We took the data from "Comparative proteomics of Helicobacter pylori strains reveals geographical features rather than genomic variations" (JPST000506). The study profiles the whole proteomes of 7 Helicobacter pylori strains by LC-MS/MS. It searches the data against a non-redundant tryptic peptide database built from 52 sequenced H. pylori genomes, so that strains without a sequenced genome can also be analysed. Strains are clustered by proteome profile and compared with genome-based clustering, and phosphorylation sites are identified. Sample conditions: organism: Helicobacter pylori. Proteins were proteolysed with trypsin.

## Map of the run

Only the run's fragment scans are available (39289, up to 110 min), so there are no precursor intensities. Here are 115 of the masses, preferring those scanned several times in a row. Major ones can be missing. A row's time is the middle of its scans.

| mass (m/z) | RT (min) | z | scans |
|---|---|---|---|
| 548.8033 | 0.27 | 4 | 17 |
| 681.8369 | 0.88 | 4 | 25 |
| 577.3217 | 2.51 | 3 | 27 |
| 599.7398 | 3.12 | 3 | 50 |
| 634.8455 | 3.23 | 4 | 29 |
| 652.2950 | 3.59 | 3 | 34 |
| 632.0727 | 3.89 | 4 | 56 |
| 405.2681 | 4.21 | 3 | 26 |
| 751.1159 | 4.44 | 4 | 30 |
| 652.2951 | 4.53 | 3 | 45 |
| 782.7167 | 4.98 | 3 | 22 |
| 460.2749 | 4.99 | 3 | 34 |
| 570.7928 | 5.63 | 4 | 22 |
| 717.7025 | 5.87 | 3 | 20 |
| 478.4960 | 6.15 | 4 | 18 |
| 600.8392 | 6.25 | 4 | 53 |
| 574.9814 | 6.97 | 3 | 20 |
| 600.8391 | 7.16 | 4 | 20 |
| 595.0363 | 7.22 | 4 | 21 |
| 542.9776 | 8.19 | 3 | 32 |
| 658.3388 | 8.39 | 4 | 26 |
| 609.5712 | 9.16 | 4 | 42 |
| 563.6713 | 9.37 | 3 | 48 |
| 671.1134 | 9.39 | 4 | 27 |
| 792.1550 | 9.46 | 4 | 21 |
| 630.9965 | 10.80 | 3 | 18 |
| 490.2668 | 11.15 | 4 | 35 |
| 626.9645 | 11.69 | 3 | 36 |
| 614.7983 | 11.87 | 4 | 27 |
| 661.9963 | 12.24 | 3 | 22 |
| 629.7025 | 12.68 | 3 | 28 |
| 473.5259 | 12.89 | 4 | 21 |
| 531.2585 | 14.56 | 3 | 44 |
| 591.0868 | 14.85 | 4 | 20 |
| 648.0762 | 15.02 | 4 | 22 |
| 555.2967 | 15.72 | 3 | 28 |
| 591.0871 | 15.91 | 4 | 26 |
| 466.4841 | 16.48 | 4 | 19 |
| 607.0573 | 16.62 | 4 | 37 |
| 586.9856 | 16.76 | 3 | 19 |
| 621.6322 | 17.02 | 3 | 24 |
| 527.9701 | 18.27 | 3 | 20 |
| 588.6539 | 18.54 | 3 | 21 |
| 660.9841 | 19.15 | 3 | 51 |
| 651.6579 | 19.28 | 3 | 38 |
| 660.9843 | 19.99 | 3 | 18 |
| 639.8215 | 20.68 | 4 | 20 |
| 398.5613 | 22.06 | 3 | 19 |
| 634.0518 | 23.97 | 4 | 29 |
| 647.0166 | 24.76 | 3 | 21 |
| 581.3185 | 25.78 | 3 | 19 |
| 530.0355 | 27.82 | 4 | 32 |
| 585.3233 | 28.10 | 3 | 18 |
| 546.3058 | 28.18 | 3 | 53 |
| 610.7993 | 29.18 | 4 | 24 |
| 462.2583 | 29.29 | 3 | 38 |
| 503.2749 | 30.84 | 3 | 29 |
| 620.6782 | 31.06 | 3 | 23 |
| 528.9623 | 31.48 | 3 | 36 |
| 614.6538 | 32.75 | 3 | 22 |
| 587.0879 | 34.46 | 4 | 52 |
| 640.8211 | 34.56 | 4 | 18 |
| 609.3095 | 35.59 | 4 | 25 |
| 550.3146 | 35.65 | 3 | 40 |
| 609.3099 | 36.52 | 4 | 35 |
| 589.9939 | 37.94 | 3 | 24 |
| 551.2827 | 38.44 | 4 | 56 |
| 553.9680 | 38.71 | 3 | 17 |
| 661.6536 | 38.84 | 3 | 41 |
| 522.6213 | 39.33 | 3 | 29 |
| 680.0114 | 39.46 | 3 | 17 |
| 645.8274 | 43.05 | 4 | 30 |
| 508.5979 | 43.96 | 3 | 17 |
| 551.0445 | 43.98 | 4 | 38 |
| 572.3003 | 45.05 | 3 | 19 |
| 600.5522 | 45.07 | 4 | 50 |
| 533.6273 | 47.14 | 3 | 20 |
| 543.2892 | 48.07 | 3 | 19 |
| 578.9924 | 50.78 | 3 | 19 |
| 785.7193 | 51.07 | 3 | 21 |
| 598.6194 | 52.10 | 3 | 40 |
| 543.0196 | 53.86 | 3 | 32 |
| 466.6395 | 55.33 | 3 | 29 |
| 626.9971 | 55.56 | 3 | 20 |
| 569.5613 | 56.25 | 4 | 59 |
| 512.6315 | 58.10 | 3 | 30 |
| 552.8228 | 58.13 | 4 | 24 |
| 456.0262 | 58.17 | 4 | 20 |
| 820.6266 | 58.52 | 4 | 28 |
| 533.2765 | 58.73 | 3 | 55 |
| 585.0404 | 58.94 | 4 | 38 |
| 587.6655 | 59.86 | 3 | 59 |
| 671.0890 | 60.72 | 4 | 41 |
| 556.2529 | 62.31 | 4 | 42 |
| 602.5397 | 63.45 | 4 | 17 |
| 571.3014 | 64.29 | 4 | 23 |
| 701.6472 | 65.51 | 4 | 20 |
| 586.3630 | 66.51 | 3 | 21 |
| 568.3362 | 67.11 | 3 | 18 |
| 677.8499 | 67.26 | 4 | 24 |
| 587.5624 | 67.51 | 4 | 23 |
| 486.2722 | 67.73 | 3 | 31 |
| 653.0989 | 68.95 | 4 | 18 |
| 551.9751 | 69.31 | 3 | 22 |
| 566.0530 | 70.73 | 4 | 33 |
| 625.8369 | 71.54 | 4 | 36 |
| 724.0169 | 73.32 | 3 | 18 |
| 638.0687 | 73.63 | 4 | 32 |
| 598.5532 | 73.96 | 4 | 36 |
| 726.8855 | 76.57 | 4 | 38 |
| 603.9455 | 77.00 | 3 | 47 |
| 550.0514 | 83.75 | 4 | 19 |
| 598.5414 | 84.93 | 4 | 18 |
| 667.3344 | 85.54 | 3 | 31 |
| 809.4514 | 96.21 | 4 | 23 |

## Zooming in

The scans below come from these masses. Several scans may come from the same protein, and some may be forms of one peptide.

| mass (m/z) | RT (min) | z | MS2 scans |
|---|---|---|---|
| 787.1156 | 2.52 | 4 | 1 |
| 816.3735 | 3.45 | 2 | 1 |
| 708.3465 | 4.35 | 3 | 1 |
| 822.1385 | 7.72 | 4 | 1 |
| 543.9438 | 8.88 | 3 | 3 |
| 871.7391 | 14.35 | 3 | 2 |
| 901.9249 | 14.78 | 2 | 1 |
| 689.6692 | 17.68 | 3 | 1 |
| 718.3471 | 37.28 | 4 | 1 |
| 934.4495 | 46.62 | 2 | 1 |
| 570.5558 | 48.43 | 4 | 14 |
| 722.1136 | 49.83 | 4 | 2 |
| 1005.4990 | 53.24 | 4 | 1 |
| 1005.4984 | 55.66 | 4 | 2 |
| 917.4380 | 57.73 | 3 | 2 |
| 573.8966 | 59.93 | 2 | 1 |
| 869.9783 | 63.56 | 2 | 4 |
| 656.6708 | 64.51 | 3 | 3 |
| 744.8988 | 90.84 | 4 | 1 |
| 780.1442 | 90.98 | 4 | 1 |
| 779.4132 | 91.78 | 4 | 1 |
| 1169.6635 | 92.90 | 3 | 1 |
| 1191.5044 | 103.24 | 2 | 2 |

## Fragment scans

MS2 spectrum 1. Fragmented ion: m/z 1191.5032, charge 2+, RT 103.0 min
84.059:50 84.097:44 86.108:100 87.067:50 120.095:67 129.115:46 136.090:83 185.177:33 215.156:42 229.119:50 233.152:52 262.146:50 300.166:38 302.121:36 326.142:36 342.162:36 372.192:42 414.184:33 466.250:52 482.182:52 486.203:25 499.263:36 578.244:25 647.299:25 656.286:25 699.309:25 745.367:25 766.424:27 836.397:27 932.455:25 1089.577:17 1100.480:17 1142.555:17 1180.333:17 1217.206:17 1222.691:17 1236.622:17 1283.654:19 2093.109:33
Annotated peaks: no ion series assigned
Peptide: none found

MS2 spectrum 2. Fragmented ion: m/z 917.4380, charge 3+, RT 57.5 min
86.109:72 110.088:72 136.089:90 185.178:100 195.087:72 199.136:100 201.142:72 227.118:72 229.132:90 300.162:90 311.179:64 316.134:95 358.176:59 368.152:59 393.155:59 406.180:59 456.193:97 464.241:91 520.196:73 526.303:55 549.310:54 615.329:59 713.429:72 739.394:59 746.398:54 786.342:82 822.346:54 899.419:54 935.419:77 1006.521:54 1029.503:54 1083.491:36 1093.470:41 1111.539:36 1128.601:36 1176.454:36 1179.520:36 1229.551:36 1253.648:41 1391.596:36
Annotated peaks: no ion series assigned
Peptide: unassigned

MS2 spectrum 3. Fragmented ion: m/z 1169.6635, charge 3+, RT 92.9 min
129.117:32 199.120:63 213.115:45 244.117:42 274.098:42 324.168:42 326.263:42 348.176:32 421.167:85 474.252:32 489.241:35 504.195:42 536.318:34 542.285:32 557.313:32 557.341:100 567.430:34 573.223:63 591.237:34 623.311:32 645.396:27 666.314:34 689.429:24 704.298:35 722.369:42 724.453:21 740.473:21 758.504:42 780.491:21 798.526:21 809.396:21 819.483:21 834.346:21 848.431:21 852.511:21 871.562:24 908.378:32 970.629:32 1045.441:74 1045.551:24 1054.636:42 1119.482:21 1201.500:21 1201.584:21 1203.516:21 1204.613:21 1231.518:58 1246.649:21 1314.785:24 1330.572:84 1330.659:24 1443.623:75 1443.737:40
Annotated peaks: 557.341 = y5; 798.526 = y7 +KI; 1054.636 = y10 +GAK; 1314.785 = y12 +LF; 908.378 = b8; 1045.441 = b9 +H; 1231.518 = b10 +W; 1330.572 = b11 +V; 1443.737 = b12 +I; 722.369 = b12^2; 780.491 = y7-18; 704.298 = b7-18; 1246.649 = b22-18^2; 1203.516 = a10
Peptide: (+42.01)-MGGFTSVWHWVIVLLVIVLLFGAKKIPELAK (prob. 90%)
From: Sec-independent protein translocase protein TatA (tatA, A0A1Q9JBH0)

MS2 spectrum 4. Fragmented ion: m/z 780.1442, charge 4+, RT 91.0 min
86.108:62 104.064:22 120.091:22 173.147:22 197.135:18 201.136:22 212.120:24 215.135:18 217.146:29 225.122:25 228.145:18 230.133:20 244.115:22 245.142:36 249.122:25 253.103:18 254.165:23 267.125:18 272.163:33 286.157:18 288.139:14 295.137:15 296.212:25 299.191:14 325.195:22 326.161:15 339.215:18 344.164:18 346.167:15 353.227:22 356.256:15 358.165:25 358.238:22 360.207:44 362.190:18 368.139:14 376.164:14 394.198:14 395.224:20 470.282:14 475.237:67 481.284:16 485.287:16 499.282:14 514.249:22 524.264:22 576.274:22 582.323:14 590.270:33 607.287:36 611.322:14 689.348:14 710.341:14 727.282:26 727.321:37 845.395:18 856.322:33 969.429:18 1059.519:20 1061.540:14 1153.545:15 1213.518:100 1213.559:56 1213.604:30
Annotated peaks: 360.207 = y3 +ANR; 475.237 = y4 +D; 590.270 = y5 +D; 727.321 = y6 +H; 856.322 = y7 +E; 969.429 = y8 +L; 1213.559 = y10 +PF; 607.287 = y10^2; 576.274 = b5; 689.348 = b6 +L; 845.395 = b8-18; 272.163 = int ASL
Peptide: VTLM(+15.99)DLSSSMLVGVAASLIPFLEHDDANR (prob. 85%)
From: Bifunctional DNA-directed RNA polymerase subunit beta-beta' (rpoBC, O25806)

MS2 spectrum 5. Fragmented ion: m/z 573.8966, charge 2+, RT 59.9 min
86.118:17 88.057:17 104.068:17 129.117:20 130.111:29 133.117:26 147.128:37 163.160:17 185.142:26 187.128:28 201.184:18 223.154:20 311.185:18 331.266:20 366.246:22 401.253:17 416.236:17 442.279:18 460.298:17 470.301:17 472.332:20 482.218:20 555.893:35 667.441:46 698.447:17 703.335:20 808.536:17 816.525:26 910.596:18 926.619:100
Annotated peaks: no ion series assigned
Peptide: none found

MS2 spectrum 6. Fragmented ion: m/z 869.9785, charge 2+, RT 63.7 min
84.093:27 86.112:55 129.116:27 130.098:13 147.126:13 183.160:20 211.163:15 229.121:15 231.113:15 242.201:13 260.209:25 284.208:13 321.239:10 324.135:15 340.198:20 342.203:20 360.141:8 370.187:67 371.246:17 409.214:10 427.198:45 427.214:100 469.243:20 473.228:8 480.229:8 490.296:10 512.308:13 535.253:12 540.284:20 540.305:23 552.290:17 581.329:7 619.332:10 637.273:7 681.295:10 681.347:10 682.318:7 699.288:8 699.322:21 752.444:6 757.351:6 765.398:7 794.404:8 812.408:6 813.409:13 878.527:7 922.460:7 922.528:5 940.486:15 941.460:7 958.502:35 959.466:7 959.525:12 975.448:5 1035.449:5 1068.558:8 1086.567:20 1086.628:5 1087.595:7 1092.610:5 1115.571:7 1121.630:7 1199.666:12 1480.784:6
Annotated peaks: no ion series assigned
Peptide: no reliable match

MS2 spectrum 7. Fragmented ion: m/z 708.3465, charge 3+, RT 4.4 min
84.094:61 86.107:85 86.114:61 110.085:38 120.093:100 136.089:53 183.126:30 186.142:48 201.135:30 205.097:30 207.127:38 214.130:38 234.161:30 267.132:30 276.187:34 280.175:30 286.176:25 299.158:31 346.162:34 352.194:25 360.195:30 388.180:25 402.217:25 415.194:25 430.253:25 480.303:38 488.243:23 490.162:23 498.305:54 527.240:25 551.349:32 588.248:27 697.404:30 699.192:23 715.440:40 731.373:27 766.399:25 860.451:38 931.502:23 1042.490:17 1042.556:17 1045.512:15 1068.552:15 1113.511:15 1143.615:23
Annotated peaks: no ion series assigned
Peptide: unassigned

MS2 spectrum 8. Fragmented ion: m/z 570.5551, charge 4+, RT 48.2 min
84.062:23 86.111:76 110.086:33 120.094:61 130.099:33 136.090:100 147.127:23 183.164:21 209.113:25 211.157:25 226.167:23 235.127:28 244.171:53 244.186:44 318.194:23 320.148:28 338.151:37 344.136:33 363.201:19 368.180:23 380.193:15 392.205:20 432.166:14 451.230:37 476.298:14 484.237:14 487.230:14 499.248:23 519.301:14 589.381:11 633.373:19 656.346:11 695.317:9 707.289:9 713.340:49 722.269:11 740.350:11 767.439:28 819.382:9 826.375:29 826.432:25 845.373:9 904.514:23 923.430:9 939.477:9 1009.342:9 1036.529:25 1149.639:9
Annotated peaks: no ion series assigned
Peptide: unknown

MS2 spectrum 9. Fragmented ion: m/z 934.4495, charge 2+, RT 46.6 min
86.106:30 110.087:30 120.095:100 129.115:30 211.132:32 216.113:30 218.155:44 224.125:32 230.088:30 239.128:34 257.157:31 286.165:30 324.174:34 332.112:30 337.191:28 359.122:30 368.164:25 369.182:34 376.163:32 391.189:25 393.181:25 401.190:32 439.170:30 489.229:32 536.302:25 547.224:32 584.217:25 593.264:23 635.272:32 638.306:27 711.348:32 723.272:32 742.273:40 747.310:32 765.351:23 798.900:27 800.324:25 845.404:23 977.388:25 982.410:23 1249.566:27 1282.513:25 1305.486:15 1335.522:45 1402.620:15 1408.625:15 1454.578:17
Annotated peaks: no ion series assigned
Peptide: unassigned

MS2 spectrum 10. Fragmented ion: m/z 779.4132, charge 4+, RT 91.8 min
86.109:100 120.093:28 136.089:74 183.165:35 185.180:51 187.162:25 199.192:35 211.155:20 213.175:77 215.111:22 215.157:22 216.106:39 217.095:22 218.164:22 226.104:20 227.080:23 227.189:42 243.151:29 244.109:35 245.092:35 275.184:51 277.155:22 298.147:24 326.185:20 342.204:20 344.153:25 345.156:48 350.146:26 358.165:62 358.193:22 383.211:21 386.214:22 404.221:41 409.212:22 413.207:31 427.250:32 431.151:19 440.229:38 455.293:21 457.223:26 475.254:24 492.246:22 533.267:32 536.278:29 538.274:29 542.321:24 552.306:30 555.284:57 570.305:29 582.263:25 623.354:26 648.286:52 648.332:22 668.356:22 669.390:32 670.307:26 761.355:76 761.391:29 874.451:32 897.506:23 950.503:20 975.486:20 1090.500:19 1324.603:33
Annotated peaks: 404.221 = y4; 533.267 = y5 +E; 648.286 = y6 +D; 761.355 = y7 +I; 874.451 = y8 +L; 975.486 = y9 +T; 1090.500 = y10 +D; 1324.603 = y12 +YA; 455.293 = b4; 570.305 = b5 +D; 669.390 = b6 +V; 897.506 = b8 +ID; 386.214 = y4-18; 552.306 = b5-18; 542.321 = a5; 342.204 = int LID; 358.165 = int LED; 457.223 = int LEDV; 555.284 = int PITNE; 668.356 = int PITNEI
Peptide: VLLEDVIDPITNEILLYADTLIDEEGAK (prob. 90%)
From: Bifunctional DNA-directed RNA polymerase subunit beta-beta' (rpoBC, O25806)

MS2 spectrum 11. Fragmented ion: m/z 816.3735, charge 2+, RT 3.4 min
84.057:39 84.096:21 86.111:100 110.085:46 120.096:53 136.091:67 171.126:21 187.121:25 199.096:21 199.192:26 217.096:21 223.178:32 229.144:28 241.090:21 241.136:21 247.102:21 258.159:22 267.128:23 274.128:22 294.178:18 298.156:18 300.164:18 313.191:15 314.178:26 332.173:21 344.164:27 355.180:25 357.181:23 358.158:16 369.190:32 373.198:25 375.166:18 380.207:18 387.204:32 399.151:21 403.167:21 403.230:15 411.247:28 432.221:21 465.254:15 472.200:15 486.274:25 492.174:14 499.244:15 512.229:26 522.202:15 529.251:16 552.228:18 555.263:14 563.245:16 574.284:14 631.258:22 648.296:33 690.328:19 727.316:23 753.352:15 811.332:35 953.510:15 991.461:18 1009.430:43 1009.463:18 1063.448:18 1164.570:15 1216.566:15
Annotated peaks: no ion series assigned
Peptide: no peptide assigned

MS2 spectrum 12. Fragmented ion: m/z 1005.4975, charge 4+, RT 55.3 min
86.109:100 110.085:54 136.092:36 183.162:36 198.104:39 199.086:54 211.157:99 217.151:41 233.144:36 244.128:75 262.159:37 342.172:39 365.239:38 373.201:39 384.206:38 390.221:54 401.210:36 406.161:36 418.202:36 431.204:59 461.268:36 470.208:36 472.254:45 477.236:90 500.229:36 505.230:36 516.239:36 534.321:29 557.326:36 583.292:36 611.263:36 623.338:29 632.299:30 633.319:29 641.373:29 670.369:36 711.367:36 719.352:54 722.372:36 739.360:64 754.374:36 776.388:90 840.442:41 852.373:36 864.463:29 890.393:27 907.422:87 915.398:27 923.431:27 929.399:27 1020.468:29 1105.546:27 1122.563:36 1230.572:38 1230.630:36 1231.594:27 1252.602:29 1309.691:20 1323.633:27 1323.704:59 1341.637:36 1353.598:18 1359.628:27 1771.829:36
Annotated peaks: 477.236 = y4; 719.352 = y6 +LE; 776.388 = y7 +G; 907.422 = y8 +M; 1020.468 = y9 +I; 1230.630 = y11 +PL; 739.360 = b6; 1252.602 = b11; 418.202 = b11^3; 1323.704 = b12 +A; 244.128 = y2-18; 890.393 = y8-17; 1341.637 = y12-18; 1105.546 = b10-18; 754.374 = b14-18^2; 711.367 = a6
Peptide: KLEC(+57.02)AHISALEATTLLGTM(+15.99)LGGYNVEPLIMGLESQDK (prob. 90%)
From: a variant or close relative of Aconitate hydratase B (acnB, P56418)

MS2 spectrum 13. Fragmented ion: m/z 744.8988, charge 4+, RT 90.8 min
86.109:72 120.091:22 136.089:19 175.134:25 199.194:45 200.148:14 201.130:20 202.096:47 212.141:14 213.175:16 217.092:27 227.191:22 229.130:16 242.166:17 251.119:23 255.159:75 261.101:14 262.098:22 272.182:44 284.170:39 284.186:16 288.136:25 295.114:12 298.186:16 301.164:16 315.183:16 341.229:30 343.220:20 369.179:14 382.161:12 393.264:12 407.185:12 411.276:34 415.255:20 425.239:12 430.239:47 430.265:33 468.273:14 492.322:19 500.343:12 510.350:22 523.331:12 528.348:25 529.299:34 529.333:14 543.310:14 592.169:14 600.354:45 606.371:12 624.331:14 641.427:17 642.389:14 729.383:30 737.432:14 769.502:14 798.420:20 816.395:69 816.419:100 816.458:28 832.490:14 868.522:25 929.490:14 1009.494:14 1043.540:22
Annotated peaks: 272.182 = y2 +PR; 343.220 = y3 +A; 430.239 = y4 +S; 529.299 = y5 +V; 600.354 = y6 +A; 729.383 = y7 +E; 816.419 = y8 +S; 929.490 = y9 +I; 1043.540 = y10 +N; 528.348 = b5; 641.427 = b6 +L; 769.502 = b7 +Q; 868.522 = b8 +V; 798.420 = y8-18; 411.276 = b4-18; 500.343 = a5; 415.255 = int ITTV
Peptide: IITTVLQVISNVIDYNM(+15.99)NISEAVSAPR (prob. 99%)
From: Glutathione hydrolase proenzyme (BIZ48_07095, A0A1Q9JC25)

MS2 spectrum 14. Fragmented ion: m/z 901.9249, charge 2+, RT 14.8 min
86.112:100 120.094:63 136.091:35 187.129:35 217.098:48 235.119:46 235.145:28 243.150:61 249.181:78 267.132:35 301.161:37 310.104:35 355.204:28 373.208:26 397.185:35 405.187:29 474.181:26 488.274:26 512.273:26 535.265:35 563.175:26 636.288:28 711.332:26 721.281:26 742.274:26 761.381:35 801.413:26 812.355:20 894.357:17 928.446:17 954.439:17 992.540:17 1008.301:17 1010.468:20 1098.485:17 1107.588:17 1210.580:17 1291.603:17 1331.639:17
Annotated peaks: no ion series assigned
Peptide: no peptide assigned

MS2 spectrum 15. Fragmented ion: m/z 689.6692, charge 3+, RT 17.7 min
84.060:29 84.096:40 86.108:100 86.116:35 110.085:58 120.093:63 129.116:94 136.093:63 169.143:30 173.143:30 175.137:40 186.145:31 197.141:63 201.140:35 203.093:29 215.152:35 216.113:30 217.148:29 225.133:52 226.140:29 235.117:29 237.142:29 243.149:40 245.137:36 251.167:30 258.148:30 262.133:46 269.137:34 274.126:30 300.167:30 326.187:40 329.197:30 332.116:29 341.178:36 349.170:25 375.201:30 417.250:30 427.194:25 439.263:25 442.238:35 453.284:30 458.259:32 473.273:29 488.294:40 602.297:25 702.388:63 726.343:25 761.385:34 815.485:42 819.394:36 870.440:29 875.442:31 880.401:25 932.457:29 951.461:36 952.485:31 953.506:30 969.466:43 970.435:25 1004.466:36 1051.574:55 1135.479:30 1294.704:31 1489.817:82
Annotated peaks: 417.250 = y3 +LER; 488.294 = y4 +A; 761.385 = y7 +AAM; 875.442 = y8 +N; 1004.466 = y9 +E; 1135.479 = y10 +M; 375.201 = b3 +FNL; 819.394 = b7; 932.457 = b8 +L; 602.297 = y5-17; 951.461 = y17-18^2; 129.116 = imm. R
Peptide: FNLSEDILMENAAMALER (prob. 90%)
From: NAD(P)H-hydrate epimerase (nnrE, A0AAE7P637)

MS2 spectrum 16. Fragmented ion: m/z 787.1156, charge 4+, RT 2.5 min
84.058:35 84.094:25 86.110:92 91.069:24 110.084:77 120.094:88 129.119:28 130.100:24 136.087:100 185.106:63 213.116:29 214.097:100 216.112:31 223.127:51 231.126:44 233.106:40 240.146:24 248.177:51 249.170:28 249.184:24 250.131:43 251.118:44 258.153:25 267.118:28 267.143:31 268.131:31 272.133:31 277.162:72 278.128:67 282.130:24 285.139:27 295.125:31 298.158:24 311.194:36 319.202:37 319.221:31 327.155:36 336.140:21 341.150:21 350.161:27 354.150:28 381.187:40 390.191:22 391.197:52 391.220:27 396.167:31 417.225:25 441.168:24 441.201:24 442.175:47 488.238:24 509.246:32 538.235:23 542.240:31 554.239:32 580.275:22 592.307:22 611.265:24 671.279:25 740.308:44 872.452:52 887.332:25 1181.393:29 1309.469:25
Annotated peaks: 319.202 = y3 +ATK; 872.452 = y7; 1309.469 = b10; 231.126 = y2-17; 267.118 = a2; 396.167 = a3
Peptide: FM(+15.99)EQFHESEQTTTNISYAIYNYLATK (prob. 60%)
From: Uncharacterized protein (EC574_06090, A0A2T6NZS9), if the peptide is right

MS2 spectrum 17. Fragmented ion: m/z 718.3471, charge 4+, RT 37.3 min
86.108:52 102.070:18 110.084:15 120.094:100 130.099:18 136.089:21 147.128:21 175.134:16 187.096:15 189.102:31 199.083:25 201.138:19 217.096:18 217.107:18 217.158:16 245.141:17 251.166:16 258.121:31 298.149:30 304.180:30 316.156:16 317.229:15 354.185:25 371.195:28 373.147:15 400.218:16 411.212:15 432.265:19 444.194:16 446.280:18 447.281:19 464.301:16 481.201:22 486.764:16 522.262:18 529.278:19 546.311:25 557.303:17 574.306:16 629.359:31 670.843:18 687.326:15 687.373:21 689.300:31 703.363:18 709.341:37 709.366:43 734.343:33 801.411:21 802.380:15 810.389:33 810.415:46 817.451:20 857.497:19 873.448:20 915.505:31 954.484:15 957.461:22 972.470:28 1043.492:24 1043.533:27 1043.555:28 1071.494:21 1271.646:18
Annotated peaks: 432.265 = y4; 546.311 = y5 +N; 709.366 = y6 +Y; 810.415 = y7 +T; 957.461 = y8 +F; 1071.494 = y9 +N; 629.359 = b6; 857.497 = b8 +LD; 972.470 = b9 +D; 486.764 = b9^2; 1043.533 = b10 +A; 522.262 = b10^2; 1271.646 = b12 +VE; 136.089 = y2-17^2; 529.278 = y5-17; 954.484 = b9-18; 670.843 = b13-18^2; 316.156 = int VES; 481.201 = int HLDD
Peptide: VAIAHHLDDAVESFFM(+15.99)NFTYNGSLR (prob. 90%)
From: tRNA 2-thiocytidine(32) synthetase TtcA (B0X69_00150, A0A4Y4XCN1)

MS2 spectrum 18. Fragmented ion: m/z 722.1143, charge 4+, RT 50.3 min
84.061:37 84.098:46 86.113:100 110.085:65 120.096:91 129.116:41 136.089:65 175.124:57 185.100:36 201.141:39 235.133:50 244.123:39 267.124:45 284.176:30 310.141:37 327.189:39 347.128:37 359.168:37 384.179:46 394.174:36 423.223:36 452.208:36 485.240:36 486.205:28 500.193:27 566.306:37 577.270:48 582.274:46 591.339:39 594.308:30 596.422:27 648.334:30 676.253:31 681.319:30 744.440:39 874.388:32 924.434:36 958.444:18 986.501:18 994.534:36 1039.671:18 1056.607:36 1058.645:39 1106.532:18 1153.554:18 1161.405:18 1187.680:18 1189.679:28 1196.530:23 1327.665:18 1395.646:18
Annotated peaks: no ion series assigned
Peptide: not identified

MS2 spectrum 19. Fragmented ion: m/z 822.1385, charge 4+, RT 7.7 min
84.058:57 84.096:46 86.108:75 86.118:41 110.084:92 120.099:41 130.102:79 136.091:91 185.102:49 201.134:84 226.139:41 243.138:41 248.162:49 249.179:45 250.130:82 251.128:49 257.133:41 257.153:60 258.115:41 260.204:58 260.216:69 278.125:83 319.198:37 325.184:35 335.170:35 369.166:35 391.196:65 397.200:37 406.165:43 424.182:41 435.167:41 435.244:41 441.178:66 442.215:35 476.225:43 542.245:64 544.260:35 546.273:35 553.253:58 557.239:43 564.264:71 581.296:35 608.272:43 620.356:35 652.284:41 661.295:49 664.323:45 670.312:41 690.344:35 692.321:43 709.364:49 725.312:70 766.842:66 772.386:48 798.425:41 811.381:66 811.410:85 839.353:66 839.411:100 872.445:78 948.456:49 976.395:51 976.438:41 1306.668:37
Annotated peaks: 248.162 = y2 +TK; 319.198 = y3 +A; 709.364 = y6 +NYL; 872.445 = y7 +Y; 1306.668 = y11; 564.264 = b4; 692.321 = b5 +Q; 839.411 = b6 +F; 976.438 = b7 +H; 553.253 = b8^2 +E; 369.166 = b8^3; 661.295 = b10^2 +SE; 441.178 = b10^3; 725.312 = b11^2 +Q; 544.260 = b8-18^2; 652.284 = b10-18^2; 766.842 = b12-18^2; 664.323 = a5; 811.381 = a6; 948.456 = a7; 391.196 = int IYN; 542.245 = int EQFH
Peptide: RFMEQFHESEQTTTNISYAIYNYLATK (prob. 90%)
From: Uncharacterized protein (EC574_06090, A0A2T6NZS9)

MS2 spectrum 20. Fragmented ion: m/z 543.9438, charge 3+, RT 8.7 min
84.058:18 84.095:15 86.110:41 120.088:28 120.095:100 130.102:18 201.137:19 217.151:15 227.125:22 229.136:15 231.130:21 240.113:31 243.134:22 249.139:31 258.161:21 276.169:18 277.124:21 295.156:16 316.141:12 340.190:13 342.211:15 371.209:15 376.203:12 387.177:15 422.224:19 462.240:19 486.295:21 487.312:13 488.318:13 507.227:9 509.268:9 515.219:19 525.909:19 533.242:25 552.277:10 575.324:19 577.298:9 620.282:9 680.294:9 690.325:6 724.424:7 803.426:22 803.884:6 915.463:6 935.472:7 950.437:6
Annotated peaks: 462.240 = y3 +WEK; 575.324 = y4 +L; 690.325 = y5 +D; 803.426 = y6 +I; 277.124 = b2 +FE; 533.242 = b4 +QQ; 680.294 = b5 +F; 387.177 = b3-18; 515.219 = b4-18
Peptide: FEQQFFIDLWEK (prob. 99%)
From: a variant or close relative of Leucine--tRNA ligase (leuS, P56457)

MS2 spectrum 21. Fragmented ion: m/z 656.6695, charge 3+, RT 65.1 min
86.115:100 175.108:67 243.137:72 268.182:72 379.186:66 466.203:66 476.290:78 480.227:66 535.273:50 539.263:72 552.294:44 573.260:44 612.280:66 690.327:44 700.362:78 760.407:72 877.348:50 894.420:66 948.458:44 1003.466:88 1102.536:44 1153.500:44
Annotated peaks: no ion series assigned
Peptide: unassigned

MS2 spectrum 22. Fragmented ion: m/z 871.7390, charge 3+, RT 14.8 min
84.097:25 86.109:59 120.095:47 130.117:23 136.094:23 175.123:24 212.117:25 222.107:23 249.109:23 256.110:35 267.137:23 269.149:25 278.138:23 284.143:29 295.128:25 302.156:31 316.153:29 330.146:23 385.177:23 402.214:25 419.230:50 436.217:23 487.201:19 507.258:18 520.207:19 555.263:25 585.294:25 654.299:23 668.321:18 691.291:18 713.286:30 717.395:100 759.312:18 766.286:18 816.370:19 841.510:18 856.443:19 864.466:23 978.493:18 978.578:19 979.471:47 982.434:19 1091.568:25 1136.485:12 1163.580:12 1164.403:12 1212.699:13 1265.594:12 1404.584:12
Annotated peaks: no ion series assigned
Peptide: not identified

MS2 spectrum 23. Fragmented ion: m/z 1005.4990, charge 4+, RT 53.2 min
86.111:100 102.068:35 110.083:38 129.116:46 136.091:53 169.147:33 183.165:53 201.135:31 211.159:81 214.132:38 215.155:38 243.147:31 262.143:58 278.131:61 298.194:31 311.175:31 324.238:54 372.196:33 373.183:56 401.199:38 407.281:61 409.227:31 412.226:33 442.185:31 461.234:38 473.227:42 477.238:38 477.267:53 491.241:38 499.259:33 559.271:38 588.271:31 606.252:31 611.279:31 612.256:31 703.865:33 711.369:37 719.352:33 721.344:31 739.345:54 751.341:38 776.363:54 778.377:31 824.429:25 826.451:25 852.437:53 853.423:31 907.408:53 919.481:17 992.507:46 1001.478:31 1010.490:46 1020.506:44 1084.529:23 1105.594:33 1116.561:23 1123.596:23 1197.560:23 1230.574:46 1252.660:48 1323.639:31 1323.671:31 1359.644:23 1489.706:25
The same precursor as scan 12, but 2 min earlier. Shared peaks include scan 12's b6, y4, y6 and y8.
Annotated peaks: 262.143 = y2 +DK; 477.238 = y4 +SQ; 606.252 = y5 +E; 719.352 = y6 +L; 776.363 = y7 +G; 907.408 = y8 +M; 1020.506 = y9 +I; 1359.644 = y12 +EPL; 739.345 = b6; 852.437 = b7 +I; 1010.490 = b9 +SA; 1123.596 = b10 +L; 1252.660 = b11 +E; 1323.671 = b12 +A; 372.196 = y3-18; 373.183 = y3-17; 588.271 = y5-18; 1116.561 = y10-17; 778.377 = y14-17^2; 721.344 = b6-18; 461.234 = b8-18^2; 992.507 = b9-18; 1105.594 = b10-18; 703.865 = b13-18^2; 824.429 = a7; 401.199 = int SALE
Peptide: KLEC(+57.02)AHISALEATTLLGTM(+15.99)LGGYNVEPLIMGLESQDK (prob. 90%)
From: a variant or close relative of Aconitate hydratase B (acnB, P56418)

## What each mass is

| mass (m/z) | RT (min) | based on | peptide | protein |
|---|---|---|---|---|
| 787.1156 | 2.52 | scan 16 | FM(+15.99)EQFHESEQTTTNISYAIYNYLATK (uncertain) | Uncharacterized protein (A0A2T6NZS9), if the peptide is right |
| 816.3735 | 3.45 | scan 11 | unlabelled | - |
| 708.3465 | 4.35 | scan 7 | unlabelled | - |
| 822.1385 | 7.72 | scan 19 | RFMEQFHESEQTTTNISYAIYNYLATK | Uncharacterized protein (A0A2T6NZS9) |
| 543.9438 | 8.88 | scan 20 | FEQQFFIDLWEK | a variant or close relative of leuS |
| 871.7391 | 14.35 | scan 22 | unlabelled | - |
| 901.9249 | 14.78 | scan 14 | unlabelled | - |
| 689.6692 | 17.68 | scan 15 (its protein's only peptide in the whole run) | FNLSEDILMENAAMALER | nnrE (rests on one peptide) |
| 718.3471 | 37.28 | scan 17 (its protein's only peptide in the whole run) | VAIAHHLDDAVESFFM(+15.99)NFTYNGSLR | tRNA 2-thiocytidine(32) synthetase TtcA (A0A4Y4XCN1) (rests on one peptide) |
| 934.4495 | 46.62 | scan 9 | unlabelled | - |
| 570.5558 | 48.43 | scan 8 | unlabelled | - |
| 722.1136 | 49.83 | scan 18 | unlabelled | - |
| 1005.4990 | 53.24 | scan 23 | KLEC(+57.02)AHISALEATTLLGTM(+15.99)LGGYNVEPLIMGLESQDK | a variant or close relative of acnB |
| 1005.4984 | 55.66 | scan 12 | KLEC(+57.02)AHISALEATTLLGTM(+15.99)LGGYNVEPLIMGLESQDK | a variant or close relative of acnB |
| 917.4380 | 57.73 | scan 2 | unlabelled | - |
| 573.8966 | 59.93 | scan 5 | unlabelled | - |
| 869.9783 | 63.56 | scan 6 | unlabelled | - |
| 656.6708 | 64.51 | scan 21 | unlabelled | - |
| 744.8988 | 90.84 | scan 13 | IITTVLQVISNVIDYNM(+15.99)NISEAVSAPR | Glutathione hydrolase proenzyme (A0A1Q9JC25) |
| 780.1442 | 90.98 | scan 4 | VTLM(+15.99)DLSSSMLVGVAASLIPFLEHDDANR | rpoBC |
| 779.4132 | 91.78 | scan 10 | VLLEDVIDPITNEILLYADTLIDEEGAK | rpoBC |
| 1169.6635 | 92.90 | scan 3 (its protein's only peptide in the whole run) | (+42.01)-MGGFTSVWHWVIVLLVIVLLFGAKKIPELAK | tatA (rests on one peptide) |
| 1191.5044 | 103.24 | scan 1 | unlabelled | - |

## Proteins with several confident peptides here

- Scans 4 and 10: 2 peptides of Bifunctional DNA-directed RNA polymerase subunit beta-beta' (rpoBC, O25806). These scans cover residues 664-692 and 2208-2235 of its 2890 residues.